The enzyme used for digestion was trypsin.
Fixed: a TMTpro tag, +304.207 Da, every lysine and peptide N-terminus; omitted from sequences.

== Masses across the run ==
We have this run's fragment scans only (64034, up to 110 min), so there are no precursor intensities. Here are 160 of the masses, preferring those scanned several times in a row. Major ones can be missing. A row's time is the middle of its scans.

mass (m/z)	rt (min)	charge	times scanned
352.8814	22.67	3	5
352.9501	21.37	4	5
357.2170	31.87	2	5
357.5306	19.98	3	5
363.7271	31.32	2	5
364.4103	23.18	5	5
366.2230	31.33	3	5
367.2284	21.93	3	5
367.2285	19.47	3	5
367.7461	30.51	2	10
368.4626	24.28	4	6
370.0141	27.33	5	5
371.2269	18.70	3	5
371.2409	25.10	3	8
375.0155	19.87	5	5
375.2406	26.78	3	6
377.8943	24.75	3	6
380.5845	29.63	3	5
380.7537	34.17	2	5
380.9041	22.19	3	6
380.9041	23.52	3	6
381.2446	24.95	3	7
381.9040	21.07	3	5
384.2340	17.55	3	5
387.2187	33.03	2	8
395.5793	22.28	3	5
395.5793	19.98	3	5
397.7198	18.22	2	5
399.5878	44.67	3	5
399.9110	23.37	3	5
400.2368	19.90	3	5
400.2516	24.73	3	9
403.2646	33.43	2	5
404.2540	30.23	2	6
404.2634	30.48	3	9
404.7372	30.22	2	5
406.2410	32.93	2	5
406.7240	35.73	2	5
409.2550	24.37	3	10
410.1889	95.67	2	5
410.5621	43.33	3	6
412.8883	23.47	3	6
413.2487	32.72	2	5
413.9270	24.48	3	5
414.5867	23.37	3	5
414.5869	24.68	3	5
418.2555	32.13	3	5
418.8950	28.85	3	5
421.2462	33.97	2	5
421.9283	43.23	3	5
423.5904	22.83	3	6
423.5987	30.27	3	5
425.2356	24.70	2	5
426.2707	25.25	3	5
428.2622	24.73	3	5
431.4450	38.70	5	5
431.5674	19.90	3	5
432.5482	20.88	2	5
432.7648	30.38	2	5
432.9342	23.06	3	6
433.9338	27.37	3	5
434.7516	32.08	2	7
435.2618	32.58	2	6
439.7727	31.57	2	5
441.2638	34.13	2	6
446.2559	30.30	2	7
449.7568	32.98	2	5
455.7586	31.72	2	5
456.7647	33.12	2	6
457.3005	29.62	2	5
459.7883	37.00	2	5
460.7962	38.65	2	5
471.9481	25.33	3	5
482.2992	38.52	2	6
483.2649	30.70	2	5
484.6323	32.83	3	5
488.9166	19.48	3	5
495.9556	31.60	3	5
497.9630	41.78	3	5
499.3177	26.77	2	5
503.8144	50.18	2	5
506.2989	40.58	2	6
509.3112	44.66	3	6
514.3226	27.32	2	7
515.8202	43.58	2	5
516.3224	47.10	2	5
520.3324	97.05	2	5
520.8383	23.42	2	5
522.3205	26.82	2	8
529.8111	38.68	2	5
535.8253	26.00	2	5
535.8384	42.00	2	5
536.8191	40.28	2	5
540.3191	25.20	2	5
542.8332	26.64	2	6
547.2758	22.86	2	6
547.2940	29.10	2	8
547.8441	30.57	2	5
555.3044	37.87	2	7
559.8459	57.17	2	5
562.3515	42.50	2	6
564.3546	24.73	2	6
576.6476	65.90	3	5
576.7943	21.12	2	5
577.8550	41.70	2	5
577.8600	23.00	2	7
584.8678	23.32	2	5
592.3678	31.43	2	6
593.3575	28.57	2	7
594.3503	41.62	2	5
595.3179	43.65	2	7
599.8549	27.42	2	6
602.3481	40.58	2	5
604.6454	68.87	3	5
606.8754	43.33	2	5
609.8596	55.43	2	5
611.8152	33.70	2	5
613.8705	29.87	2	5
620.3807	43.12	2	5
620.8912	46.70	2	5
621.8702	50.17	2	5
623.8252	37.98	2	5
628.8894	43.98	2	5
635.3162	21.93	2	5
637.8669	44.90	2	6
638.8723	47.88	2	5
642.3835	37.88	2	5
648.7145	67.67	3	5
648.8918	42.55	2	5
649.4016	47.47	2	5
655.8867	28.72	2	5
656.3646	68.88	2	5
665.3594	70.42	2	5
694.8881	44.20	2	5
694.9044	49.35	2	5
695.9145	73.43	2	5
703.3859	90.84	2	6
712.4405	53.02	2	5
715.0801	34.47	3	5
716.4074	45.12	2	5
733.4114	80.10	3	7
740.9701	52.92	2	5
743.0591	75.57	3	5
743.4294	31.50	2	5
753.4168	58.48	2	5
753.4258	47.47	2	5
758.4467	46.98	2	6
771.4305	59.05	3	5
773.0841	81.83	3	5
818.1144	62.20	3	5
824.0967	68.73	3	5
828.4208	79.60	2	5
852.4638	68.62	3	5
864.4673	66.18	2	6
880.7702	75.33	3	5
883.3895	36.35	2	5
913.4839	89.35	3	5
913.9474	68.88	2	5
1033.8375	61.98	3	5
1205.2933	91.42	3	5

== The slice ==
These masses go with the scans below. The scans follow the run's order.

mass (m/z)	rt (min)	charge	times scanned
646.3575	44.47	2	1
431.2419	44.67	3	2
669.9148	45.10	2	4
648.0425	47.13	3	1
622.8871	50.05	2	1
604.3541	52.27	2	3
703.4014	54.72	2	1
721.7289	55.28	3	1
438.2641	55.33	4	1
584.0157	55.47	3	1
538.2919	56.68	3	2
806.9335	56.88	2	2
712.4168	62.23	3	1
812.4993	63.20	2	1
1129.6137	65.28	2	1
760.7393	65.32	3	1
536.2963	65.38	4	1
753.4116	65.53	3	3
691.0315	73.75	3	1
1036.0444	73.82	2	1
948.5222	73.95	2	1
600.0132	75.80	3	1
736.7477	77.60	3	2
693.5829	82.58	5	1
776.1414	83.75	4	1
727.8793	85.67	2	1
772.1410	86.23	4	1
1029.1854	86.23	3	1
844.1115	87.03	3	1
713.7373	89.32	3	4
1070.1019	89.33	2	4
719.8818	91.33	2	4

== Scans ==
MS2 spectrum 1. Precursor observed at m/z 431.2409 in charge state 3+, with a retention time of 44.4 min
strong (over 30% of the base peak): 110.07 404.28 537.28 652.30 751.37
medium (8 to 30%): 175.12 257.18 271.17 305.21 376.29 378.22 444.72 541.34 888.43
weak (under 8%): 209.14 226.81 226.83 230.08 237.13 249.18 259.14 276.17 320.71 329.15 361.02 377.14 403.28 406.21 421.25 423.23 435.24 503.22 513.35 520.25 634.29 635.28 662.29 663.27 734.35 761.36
What it could be: {"VHVDNFTR": 0.99}
Peak labels:
404.28: b1
652.30: y5
110.07: immonium H
537.28: y4
751.37: y6
541.34: b2
376.29: a1
271.17: b2++
444.72: y7++
378.22: b4++
888.43: y7
305.21: tag ion
175.12: y1
513.35: a2
423.23: y3
259.14: y2-NH3
435.24: b5++
230.08: int(DN)
520.25: y4-NH3
276.17: y2
635.28: y5-NH3
209.14: int(HV-CO)
237.13: int(HV)
406.21: y3-NH3
329.15: int(VDN)
734.35: y6-NH3
634.29: y5-H2O
320.71: b3++
377.14: int(DNF)

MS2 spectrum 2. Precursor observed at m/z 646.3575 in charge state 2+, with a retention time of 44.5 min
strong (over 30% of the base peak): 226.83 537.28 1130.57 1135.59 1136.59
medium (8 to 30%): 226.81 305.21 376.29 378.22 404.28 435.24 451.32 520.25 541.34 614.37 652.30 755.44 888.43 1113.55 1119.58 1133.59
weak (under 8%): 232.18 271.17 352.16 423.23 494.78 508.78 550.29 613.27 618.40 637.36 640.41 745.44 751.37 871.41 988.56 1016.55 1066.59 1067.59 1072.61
The same neutral mass as scan 1, at another charge and at about the same time. The peaks in common include that scan's b2, b4++, b5++, y3, y4, y5, y6 and y7.
What it could be: {"VHVDNFTR": 0.99}
Peak labels:
537.28: y4
888.43: y7
404.28: b1
376.29: a1
435.24: b5++
305.21: tag ion
755.44: b4
378.22: b4++
652.30: y5
541.34: b2
520.25: y4-NH3
751.37: y6
508.78: b6++
640.41: b3
637.36: parent-H2O++
871.41: y7-NH3
550.29: b7-H2O++
988.56: a6
423.23: y3
1016.55: b6
352.16: int(HVD)

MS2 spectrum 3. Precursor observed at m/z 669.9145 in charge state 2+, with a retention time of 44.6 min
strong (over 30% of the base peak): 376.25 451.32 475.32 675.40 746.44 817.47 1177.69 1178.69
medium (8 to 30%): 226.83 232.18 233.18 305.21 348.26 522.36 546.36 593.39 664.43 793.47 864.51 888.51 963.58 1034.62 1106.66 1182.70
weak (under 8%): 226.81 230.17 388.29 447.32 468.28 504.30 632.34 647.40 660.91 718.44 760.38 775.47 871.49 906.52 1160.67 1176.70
What it could be: {"AVAEAAAK": 0.99}
Peak labels:
376.25: b1
675.40: b4
475.32: b2
746.44: b5
817.47: b6
451.32: y1
664.43: y4
864.51: y6
593.39: y3
522.36: y2
546.36: b3
888.51: b7
963.58: y7
305.21: tag ion
793.47: y5
348.26: a1
447.32: a2
647.40: y4-NH3
660.91: parent-H2O++
718.44: a5
775.47: y5-H2O

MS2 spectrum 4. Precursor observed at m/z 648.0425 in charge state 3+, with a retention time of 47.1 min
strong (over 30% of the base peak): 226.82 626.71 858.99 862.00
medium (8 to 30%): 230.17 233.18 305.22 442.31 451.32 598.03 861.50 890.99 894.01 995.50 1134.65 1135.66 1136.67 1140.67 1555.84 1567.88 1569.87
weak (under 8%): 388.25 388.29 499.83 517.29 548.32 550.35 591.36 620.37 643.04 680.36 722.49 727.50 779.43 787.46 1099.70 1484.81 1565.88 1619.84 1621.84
What it could be: {"M[Oxidation]EYVTDKK": 0.90}
Peak labels:
626.71: parent-CH4SO+++
451.32: y1
442.31: y2++
995.50: b6-CH4SO
305.22: tag ion
499.83: y3++
779.43: b4-CH4SO
517.29: b2-CH4SO
680.36: b3-CH4SO
1099.70: y4
550.35: y4++

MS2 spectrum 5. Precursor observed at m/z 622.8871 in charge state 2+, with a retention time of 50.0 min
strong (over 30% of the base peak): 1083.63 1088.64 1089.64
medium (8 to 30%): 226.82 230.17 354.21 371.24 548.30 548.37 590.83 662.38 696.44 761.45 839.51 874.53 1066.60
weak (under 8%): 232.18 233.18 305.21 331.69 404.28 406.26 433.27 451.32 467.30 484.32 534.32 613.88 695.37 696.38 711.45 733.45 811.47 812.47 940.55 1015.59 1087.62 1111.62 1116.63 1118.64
What it could be: {"TQQVLPVR": 0.99}
Peak labels:
761.45: b4
662.38: b3
874.53: b5
354.21: y3-NH3
371.24: y3
839.51: y7
305.21: tag ion
406.26: b1
534.32: b2
613.88: parent-H2O++
711.45: y6
484.32: y4
467.30: y4-NH3
733.45: a4

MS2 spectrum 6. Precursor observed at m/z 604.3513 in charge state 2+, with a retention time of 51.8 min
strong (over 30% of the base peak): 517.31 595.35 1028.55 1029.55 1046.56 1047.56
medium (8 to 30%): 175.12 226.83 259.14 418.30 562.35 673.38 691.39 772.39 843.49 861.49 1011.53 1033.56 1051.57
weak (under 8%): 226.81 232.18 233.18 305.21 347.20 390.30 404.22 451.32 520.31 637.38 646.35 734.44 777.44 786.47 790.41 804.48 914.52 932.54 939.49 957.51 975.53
What it could be: {"SLADIQTR": 0.85, "LSADIQTR": 0.10}
The order of two neighbouring residues is in doubt.
Peak labels, taking the likeliest candidate:
595.35: parent-H2O++
517.31: y4
175.12: y1
691.39: b4
259.14: y2-NH3
673.38: b4-H2O
404.22: y3
932.54: b6
305.21: tag ion
804.48: b5
786.47: b5-H2O
914.52: b6-H2O

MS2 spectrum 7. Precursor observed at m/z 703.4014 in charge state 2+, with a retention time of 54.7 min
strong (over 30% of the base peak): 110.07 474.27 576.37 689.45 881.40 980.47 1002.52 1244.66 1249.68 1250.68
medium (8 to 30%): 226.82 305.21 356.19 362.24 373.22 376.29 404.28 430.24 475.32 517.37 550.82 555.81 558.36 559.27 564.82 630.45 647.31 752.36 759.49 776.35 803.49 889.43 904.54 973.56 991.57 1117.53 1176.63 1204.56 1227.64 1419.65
What it could be: {"VLIEASGQER": 0.90}
Peak labels:
1002.52: y9
404.28: b1
647.31: y6
517.37: b2
759.49: b4
376.29: a1
889.43: y8
630.45: b3
776.35: y7
305.21: tag ion
Likely interfering peptide: GITINTSHVEYDTPTR, 3+, precursor 703.37. Ions: y3 373.22, y4 474.27, b2 475.32, b3 576.37, b4 689.45, y6 752.36, b5 803.49, y7 881.40, b6 904.54, y8 980.47, b7 991.57, y9 1117.53, y10 1204.56, y12 1419.65

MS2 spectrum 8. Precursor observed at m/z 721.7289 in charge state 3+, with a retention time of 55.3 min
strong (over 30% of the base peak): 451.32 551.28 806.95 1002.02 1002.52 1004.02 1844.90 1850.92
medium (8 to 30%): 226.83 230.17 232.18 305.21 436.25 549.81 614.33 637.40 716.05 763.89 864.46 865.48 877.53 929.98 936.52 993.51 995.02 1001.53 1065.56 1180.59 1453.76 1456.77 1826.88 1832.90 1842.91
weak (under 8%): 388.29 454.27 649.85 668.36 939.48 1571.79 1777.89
What it could be: {"MN[Deamidated]KDEAGGNWK": 0.99}
Peak labels:
551.28: b2
806.95: y9++
451.32: y1
436.25: b1
305.21: tag ion
864.46: y10++
549.81: b4++
865.48: y5
637.40: y2
1065.56: y7
763.89: b9++
614.33: b5++
936.52: y6
1180.59: y8
716.05: parent-NH3+++
649.85: b6++

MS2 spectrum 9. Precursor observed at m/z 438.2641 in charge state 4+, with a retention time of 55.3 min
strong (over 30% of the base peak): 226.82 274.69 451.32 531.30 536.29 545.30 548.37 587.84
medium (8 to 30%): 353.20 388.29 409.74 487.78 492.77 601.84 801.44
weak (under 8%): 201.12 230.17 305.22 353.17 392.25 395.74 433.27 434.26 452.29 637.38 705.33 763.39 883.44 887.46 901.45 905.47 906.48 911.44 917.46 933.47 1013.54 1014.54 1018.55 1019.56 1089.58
What it could be: {"EDRLPSSLPK": 0.99}
Peak labels:
451.32: y1
274.69: y2++
545.30: b7++
548.37: y2
536.29: b7-H2O++
492.77: b6-H2O++
353.20: b3++
409.74: b4++
601.84: b8++
801.44: b4-NH3
305.22: tag ion
434.26: b1
1089.58: b7
201.12: int(SL)

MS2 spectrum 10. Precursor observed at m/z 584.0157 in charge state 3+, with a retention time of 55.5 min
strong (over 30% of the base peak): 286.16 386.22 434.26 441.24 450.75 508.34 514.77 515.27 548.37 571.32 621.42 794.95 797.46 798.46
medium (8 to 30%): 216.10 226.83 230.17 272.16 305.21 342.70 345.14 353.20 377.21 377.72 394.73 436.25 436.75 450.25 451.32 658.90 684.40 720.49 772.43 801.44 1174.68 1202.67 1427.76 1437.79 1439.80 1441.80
Same neutral mass as scan 9, in a different charge state and at about the same time. Recurring here: scan 9's b1, b3++, y1 and y2.
What it could be: {"EDRLPSSLPK": 0.90}
Peak labels:
434.26: b1
548.37: y2
451.32: y1
1174.68: a8
305.21: tag ion
353.20: b3++
1202.67: b8
801.44: b4-NH3
658.90: y9++

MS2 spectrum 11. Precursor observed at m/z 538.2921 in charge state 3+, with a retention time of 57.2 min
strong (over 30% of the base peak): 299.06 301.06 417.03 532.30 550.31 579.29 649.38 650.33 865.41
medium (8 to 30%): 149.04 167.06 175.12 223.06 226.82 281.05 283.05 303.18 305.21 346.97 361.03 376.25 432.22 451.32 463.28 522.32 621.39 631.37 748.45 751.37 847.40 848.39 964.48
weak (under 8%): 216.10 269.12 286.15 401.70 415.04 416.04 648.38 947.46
What it could be: {"ASSVVNTAFEQR": 0.99}
Peak labels:
649.38: b4
550.31: b3
579.29: y4
865.41: y7
532.30: b3-H2O
650.33: y5
621.39: a4
303.18: y2
751.37: y6
748.45: b5
631.37: b4-H2O
848.39: y7-NH3
847.40: y7-H2O
432.22: y3
376.25: b1
463.28: b2
964.48: y8
522.32: a3
175.12: y1
305.21: tag ion
286.15: y2-NH3
947.46: y8-NH3
216.10: int(NT)

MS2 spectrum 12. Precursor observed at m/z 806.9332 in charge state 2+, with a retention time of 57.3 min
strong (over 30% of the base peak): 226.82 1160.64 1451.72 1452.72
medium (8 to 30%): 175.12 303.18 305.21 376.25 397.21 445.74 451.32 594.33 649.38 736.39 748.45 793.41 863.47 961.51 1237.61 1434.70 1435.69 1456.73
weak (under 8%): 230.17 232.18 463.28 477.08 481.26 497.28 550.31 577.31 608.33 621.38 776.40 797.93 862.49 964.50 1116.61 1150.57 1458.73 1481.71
Same neutral mass as scan 11, at another charge and at about the same time. The peaks in common include that scan's b1, b2, b3, b4, b5, y1 and y2.
What it could be: {"ASSVVNTAFEQR": 0.99}
Peak labels:
303.18: y2
1237.61: y11
376.25: b1
748.45: b5
175.12: y1
305.21: tag ion
649.38: b4
1150.57: y10
797.93: parent-H2O++
550.31: b3
463.28: b2
621.38: a4
862.49: b6

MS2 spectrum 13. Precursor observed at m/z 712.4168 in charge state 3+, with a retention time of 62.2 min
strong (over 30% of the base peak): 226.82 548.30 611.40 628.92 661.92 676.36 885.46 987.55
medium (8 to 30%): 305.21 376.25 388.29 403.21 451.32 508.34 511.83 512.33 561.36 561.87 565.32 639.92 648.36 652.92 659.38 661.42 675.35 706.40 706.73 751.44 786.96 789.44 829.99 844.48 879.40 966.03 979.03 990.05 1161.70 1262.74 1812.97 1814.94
What it could be: {"GN[Deamidated]ASEDARPIVLVGK": 0.45}
Peak labels:
628.92: y9++
548.30: b3
879.40: b6
305.21: tag ion
451.32: y1
829.99: y13++
508.34: y2

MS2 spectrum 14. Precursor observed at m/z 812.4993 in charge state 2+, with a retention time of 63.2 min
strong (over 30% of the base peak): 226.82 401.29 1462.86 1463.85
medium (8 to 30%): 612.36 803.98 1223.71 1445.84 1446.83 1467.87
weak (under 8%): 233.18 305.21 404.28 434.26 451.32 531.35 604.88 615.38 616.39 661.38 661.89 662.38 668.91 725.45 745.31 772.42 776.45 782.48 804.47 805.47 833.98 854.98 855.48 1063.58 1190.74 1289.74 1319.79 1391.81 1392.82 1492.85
What it could be: {"EEKLDILR": 0.95}
Peak labels:
401.29: y3
1223.71: b5
803.98: parent-NH3++
612.36: b5++
305.21: tag ion
725.45: b7++
668.91: b6++
531.35: y6++
1190.74: y7
434.26: b1

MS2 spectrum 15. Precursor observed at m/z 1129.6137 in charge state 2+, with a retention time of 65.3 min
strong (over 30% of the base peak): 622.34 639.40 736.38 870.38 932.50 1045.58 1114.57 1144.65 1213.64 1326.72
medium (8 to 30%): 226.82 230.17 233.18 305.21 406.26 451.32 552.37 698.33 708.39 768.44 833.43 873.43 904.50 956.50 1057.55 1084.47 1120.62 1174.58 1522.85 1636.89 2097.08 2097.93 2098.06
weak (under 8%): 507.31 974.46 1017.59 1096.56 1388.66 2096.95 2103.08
What it could be: {"TTDNPVLVGTGMESTK": 0.99}
Peak labels:
1114.57: y8
736.38: b4
932.50: b6
622.34: b3
1045.58: b7
1144.65: b8
1213.64: y9
1326.72: y10
639.40: y3
451.32: y1
1522.85: y12
956.50: y6
406.26: b1
904.50: a6
833.43: b5
552.37: y2
1057.55: y7
768.44: y4
1636.89: y13
305.21: tag ion
708.39: a4
1017.59: a7
507.31: b2
1096.56: y8-H2O

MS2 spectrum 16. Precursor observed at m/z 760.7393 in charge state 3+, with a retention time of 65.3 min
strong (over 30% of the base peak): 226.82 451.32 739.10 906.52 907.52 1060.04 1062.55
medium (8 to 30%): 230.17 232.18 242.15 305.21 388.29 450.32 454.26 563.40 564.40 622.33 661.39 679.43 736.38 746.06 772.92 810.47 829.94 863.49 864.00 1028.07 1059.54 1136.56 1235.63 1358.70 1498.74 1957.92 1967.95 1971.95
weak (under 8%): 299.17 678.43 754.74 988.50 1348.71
What it could be: {"TTDNPVLVGTGMESTK and a sodium ion in place of a proton (+21.982 Da), position not fixed by the fragments": 0.40}
Peak labels:
451.32: y1
736.38: b4
622.33: b3
829.94: y13++
1136.56: y8
305.21: tag ion
1235.63: y9
772.92: y12++
1348.71: y10
754.74: parent-H2O+++

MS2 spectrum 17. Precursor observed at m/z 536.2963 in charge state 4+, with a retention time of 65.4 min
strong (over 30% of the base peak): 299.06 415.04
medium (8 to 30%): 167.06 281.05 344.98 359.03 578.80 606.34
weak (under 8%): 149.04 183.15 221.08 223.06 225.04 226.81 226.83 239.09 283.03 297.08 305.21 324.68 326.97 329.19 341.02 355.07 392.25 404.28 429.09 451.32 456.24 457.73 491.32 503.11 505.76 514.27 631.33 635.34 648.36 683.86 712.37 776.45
What it could be: {"SVDLGPLELHEYRPGR": 0.99}
Peak labels:
606.34: b3
578.80: y9++
635.34: y10++
683.86: y11++
712.37: y12++
514.27: y8++
457.73: y7++
776.45: b5
392.25: b1
491.32: b2
329.19: y3
648.36: y5
305.21: tag ion
631.33: y5-NH3
456.24: y11+++
324.68: y5++
505.76: y8-NH3++

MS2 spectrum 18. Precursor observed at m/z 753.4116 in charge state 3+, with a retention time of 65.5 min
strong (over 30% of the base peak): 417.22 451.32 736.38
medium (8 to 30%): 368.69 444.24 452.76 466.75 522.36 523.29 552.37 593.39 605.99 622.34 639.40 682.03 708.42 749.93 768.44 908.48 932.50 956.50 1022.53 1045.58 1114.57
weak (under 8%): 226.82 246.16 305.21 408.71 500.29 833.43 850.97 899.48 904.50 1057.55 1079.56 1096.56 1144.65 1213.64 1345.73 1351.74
The same neutral mass as scan 15, at another charge and at about the same time. Recurring here: that scan's y1, y2, y3, y4, y6, y7, y8 and y9.
What it could be: {"TTDNPVLVGTGMESTK": 0.99}
Peak labels:
736.38: b4
451.32: y1
639.40: y3
932.50: b6
768.44: y4
552.37: y2
622.34: b3
1045.58: b7
1114.57: y8
956.50: y6
899.48: y5
1144.65: b8
305.21: tag ion
1096.56: y8-H2O
904.50: a6
833.43: b5
1213.64: y9
1057.55: y7

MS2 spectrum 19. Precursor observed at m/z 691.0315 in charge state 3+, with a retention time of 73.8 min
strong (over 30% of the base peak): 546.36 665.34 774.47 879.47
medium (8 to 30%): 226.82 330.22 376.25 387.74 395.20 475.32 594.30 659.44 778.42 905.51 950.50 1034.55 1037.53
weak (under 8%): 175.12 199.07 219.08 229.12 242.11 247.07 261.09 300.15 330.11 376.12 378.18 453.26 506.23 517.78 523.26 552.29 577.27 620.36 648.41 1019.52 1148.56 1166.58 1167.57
What it could be: {"AVAIDMESATIAAQGYR": 0.99}
Peak labels:
774.47: b5
546.36: b3
665.34: y6
879.47: y8
475.32: b2
659.44: b4
594.30: y5
778.42: y7
1037.53: y10
905.51: b6
376.25: b1
950.50: y9
1034.55: b7
395.20: y3
523.26: y4
175.12: y1
219.08: int(DM-CO)
229.12: int(ID)
247.07: int(DM)
1167.57: y11 isotope
300.15: int(AID)
1166.58: y11
261.09: int(ME)
1019.52: y10-H2O
1148.56: y11-H2O
378.18: y3-NH3
376.12: int(DME)
506.23: y4-NH3
577.27: y5-NH3

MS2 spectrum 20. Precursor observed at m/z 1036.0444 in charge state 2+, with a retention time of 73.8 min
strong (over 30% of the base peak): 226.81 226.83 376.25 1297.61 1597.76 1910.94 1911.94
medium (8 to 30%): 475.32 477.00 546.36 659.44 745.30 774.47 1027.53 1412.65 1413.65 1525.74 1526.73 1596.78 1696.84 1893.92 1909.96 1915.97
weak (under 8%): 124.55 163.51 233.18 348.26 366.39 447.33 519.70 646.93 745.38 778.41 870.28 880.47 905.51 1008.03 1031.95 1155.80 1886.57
The same neutral mass as scan 19, in a different charge state and at about the same time. The peaks in common include that scan's b1, b2, b3, b4, b5, b6 and y7.
What it could be: {"AVAIDMESATIAAQGYR": 0.90}
Peak labels:
376.25: b1
1297.61: y12
475.32: b2
546.36: b3
1413.65: y13 isotope
774.47: b5
1412.65: y13
659.44: b4
1526.73: y14 isotope
1596.78: y15
1525.74: y14
1027.53: parent-NH3++
905.51: b6
447.33: a2
348.26: a1
778.41: y7

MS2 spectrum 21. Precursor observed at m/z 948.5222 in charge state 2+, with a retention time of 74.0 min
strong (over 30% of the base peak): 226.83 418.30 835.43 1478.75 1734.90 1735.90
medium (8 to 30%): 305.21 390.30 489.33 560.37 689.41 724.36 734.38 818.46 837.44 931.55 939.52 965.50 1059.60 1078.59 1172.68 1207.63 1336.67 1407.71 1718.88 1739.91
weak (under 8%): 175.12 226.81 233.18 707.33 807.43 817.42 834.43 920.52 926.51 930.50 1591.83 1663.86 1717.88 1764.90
What it could be: {"LAAEELQLPTSTYR": 0.99}
Peak labels:
1478.75: y13
418.30: b1
724.36: y6
818.46: b5
1059.60: b7
1078.59: y9
1407.71: y12
489.33: b2
1172.68: b8
390.30: a1
560.37: b3
1207.63: y10
931.55: b6
965.50: y8
305.21: tag ion
689.41: b4
1336.67: y11
837.44: y7
939.52: parent-H2O++
175.12: y1
707.33: y6-NH3

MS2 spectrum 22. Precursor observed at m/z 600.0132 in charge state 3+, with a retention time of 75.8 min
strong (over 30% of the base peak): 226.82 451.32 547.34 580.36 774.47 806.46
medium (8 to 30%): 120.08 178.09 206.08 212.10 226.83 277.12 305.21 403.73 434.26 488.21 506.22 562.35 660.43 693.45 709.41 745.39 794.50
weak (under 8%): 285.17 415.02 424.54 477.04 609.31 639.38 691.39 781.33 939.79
What it could be: {"EILNFAPEEK": 0.99}
Peak labels:
580.36: y2
451.32: y1
774.47: b4
806.46: y4
547.34: b2
120.08: immonium F
660.43: b3
434.26: b1
709.41: y3
403.73: y4++
562.35: y2-H2O
305.21: tag ion
691.39: y3-H2O

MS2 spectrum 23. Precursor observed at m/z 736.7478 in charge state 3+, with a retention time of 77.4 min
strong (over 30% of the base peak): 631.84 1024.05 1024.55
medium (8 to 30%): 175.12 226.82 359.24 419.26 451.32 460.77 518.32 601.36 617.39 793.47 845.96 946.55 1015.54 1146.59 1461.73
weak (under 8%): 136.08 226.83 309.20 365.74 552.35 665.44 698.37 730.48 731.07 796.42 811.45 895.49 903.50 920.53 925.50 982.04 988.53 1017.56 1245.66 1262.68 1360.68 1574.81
What it could be: {"NVVITDVNEYRLELAR": 0.99}
Peak labels:
631.84: y10++
617.39: b3
518.32: b2
460.77: y7++
175.12: y1
946.55: b6
845.96: y14++
359.24: y3
419.26: b1
1461.73: y12-NH3
601.36: y5
1146.59: y9-NH3
730.48: b4
731.07: parent-NH3+++
1017.56: b15++
1262.68: y10
136.08: immonium Y
925.50: b13++
895.49: y15++
1574.81: y13-NH3
796.42: y13++
903.50: y7-NH3
1360.68: y11-NH3
1245.66: y10-NH3
920.53: y7
982.04: b14++

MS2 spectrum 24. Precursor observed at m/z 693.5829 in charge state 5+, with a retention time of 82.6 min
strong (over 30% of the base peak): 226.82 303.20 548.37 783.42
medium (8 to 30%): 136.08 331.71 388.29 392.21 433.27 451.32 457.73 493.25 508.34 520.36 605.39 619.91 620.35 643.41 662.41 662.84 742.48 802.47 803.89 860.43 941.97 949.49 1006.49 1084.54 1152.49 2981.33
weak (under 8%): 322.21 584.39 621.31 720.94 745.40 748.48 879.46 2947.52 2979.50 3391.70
What it could be: {"QPIVDEGSNAAFDIVYSDAQGVKK": 0.90}
Peak labels:
451.32: y1
433.27: b1
802.47: y9++
136.08: immonium Y
520.36: y4++
643.41: b3
619.91: y6++
742.48: b4
584.39: y5++
720.94: y8++

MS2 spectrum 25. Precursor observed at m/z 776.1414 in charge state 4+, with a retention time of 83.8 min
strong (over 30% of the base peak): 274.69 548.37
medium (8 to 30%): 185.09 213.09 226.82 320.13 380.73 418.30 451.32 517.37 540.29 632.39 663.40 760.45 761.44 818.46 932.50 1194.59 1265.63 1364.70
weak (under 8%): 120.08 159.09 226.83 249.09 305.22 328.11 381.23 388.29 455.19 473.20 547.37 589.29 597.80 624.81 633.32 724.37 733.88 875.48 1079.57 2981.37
What it could be: {"LVDEGNFDAVTM[Oxidation]AWGGGSVDPDPK": 0.99}
Peak labels:
548.37: y2
274.69: y2++
760.45: y4
932.50: b6
451.32: y1
632.39: b3
761.44: b4
213.09: int(DP)
517.37: b2
418.30: b1
380.73: y4++
1265.63: b9
1364.70: b10
818.46: b5
1194.59: b8
320.13: int(TM[Oxidation]A)
663.40: y3
185.09: int(DP-CO)
328.11: int(DPD)
249.09: int(TM[Oxidation])
120.08: immonium F
875.48: y5
159.09: immonium W
1079.57: b7
305.22: tag ion

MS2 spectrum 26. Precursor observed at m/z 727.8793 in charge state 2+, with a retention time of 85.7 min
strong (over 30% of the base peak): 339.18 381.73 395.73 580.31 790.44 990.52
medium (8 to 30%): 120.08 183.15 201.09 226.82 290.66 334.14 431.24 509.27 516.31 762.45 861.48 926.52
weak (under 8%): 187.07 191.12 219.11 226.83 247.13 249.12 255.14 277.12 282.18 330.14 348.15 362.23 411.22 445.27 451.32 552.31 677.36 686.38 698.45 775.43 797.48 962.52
What it could be: {"GM[Oxidation]APIAEFADL": 0.99}
Peak labels:
580.31: b3
790.44: b5
990.52: b7
120.08: immonium F
861.48: b6
509.27: b2
201.09: int(AE)
926.52: b7-CH4SO
334.14: int(FAD)
762.45: a5
516.31: b3-CH4SO
552.31: a3
247.13: y2
411.22: int(PIAE)
797.48: b6-CH4SO
348.15: int(AEF)
282.18: int(API)
219.11: int(FA)
249.12: int(EF-CO)
362.23: b1
191.12: int(FA-CO)
962.52: a7
187.07: int(AD)
277.12: int(EF)
677.36: b4
330.14: int(AEF-H2O)
445.27: b2-CH4SO

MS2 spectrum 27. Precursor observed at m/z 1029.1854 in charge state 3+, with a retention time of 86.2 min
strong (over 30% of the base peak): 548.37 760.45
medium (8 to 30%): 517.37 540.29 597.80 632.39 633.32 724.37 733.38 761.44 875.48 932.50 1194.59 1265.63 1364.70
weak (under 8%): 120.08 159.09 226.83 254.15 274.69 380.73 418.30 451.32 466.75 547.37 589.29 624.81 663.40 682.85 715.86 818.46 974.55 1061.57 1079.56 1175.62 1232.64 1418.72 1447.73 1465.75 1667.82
Compared with scan 25, the neutral mass is about 16.00 Da lighter. The peaks in common include that scan's b10, y1, y2, y2++, y3, y4, y4++ and y5.
What it could be: {"LVDEGNFDAVTMAWGGGSVDPDPK": 0.99}
Peak labels:
548.37: y2
760.45: y4
932.50: b6
517.37: b2
1194.59: b8
1265.63: b9
632.39: b3
875.48: y5
1364.70: b10
418.30: b1
818.46: b5
1232.64: y10
1079.56: b7
159.09: immonium W
120.08: immonium F
663.40: y3
1447.73: b11-H2O
451.32: y1
1667.82: b13
1465.75: b11
1175.62: y9
1061.57: y7
274.69: y2++
380.73: y4++
1418.72: y11
974.55: y6

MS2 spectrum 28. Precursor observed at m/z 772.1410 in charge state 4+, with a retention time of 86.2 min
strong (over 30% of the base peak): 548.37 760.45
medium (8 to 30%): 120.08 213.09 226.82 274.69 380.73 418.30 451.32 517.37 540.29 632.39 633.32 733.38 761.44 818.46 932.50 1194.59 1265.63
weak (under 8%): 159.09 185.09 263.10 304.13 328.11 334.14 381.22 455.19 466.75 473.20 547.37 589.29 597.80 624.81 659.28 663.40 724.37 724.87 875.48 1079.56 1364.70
The same neutral mass as scan 27, at another charge and at about the same time. Recurring here: that scan's b10, y1, y2, y2++, y3, y4, y4++ and y5.
What it could be: {"LVDEGNFDAVTMAWGGGSVDPDPK": 0.99}
Peak labels:
548.37: y2
760.45: y4
274.69: y2++
932.50: b6
761.44: b4
517.37: b2
632.39: b3
451.32: y1
818.46: b5
418.30: b1
213.09: int(DP)
380.73: y4++
1265.63: b9
1194.59: b8
120.08: immonium F
663.40: y3
875.48: y5
159.09: immonium W
328.11: int(DPD)
185.09: int(DP-CO)
1079.56: b7
1364.70: b10
304.13: int(TMA)
263.10: int(FD)
334.14: int(FDA)

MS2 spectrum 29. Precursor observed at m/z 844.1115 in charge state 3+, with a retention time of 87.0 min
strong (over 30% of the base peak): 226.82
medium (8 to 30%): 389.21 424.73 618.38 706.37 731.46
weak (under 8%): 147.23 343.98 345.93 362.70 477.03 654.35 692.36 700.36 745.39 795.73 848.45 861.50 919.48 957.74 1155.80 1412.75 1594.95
What it could be: not identified

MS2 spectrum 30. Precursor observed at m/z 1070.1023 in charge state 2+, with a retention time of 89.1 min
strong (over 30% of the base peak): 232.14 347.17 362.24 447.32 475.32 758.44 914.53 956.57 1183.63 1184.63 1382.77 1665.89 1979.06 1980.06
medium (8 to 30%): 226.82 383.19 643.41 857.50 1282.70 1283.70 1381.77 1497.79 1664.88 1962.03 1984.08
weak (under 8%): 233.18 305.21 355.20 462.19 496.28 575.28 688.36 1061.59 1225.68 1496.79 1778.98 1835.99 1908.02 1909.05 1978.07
What it could be: {"GLPADVVPGDILLLDDGR": 0.99}
Peak labels:
475.32: b2
362.24: b1
1184.63: y11 isotope
232.14: y2
758.44: b5
1183.63: y11
447.32: a2
956.57: b7
914.53: y8
347.17: y3
857.50: b6
1664.88: y16
1381.77: y13
383.19: int(PADV)
1283.70: y12 isotope
1282.70: y12
643.41: b4
575.28: y5
462.19: y4
1061.59: parent-NH3++
496.28: int(PGDIL)
1225.68: b10
1496.79: y14
688.36: y6
305.21: tag ion

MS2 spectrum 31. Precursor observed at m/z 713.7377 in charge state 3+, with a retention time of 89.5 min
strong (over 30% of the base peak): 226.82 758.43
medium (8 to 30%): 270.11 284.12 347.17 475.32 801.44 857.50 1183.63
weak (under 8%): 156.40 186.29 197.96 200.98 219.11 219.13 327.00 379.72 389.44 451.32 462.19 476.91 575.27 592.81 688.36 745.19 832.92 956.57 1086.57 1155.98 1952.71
Same neutral mass as scan 30, in a different charge state and at about the same time. Recurring here: that scan's b5, b6, b7, y3, y4, y5, y6 and y11.
What it could be: {"GLPADVVPGDILLLDDGR": 0.99}
Peak labels:
758.43: b5
1183.63: y11
475.32: b2
857.50: b6
801.44: y7
270.11: int(PGD)
347.17: y3
284.12: int(PAD)
688.36: y6
956.57: b7
462.19: y4
575.27: y5
1086.57: y10

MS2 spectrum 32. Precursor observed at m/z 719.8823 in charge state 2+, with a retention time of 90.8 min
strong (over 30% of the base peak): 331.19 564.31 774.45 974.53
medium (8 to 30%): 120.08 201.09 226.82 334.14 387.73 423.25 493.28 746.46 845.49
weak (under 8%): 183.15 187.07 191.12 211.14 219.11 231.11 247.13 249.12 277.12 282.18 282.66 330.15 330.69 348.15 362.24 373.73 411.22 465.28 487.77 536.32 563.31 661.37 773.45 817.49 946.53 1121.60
Relative to scan 26, the neutral mass is about 15.99 Da lighter. Shared peaks include scan 26's b1 and y2. Moved by the same mass: that scan's b2 to 493.28, b3 to 564.31, b4 to 661.37, b5 to 774.45, b6 to 845.49.
What it could be: {"GMAPIAEFADL": 0.99}
Peak labels:
564.31: b3
774.45: b5
974.53: b7
845.49: b6
120.08: immonium F
493.28: b2
201.09: int(AE)
746.46: a5
334.14: int(FAD)
661.37: b4
247.13: y2
536.32: a3
411.22: int(PIAE)
282.18: int(API)
219.11: int(FA)
362.24: b1
946.53: a7
191.12: int(FA-CO)
183.15: int(PI-CO)
465.28: a2
348.15: int(AEF)
249.12: int(EF-CO)
277.12: int(EF)
187.07: int(AD)
211.14: int(PI)
330.15: int(AEF-H2O)
817.49: a6
1121.60: b8

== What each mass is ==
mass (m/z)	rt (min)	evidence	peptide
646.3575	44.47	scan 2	VHVDNFTR
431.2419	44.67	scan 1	VHVDNFTR
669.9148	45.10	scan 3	AVAEAAAK
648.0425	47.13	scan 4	M[Oxidation]EYVTDKK
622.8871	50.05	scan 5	TQQVLPVR
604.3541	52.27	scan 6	SLADIQTR
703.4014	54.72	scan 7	VLIEASGQER
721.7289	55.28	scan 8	MN[Deamidated]KDEAGGNWK
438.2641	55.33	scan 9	EDRLPSSLPK
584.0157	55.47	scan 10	EDRLPSSLPK
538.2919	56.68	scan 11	ASSVVNTAFEQR
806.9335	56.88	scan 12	ASSVVNTAFEQR
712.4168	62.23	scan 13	GN[Deamidated]ASEDARPIVLVGK (only a guess)
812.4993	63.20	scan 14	EEKLDILR
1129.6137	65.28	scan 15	TTDNPVLVGTGMESTK
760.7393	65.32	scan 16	TTDNPVLVGTGMESTK with a sodium ion in place of a proton (+21.982 Da) (unlocalised) (only a guess)
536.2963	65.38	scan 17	SVDLGPLELHEYRPGR
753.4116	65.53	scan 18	TTDNPVLVGTGMESTK
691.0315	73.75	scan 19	AVAIDMESATIAAQGYR
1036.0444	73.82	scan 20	AVAIDMESATIAAQGYR
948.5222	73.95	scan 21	LAAEELQLPTSTYR
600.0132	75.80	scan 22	EILNFAPEEK
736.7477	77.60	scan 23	NVVITDVNEYRLELAR
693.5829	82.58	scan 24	QPIVDEGSNAAFDIVYSDAQGVKK
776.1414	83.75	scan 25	LVDEGNFDAVTM[Oxidation]AWGGGSVDPDPK
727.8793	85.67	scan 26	GM[Oxidation]APIAEFADL
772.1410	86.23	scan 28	LVDEGNFDAVTMAWGGGSVDPDPK
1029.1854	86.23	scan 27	LVDEGNFDAVTMAWGGGSVDPDPK
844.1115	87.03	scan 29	unlabelled
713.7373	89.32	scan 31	GLPADVVPGDILLLDDGR
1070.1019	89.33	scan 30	GLPADVVPGDILLLDDGR
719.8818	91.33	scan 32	GMAPIAEFADL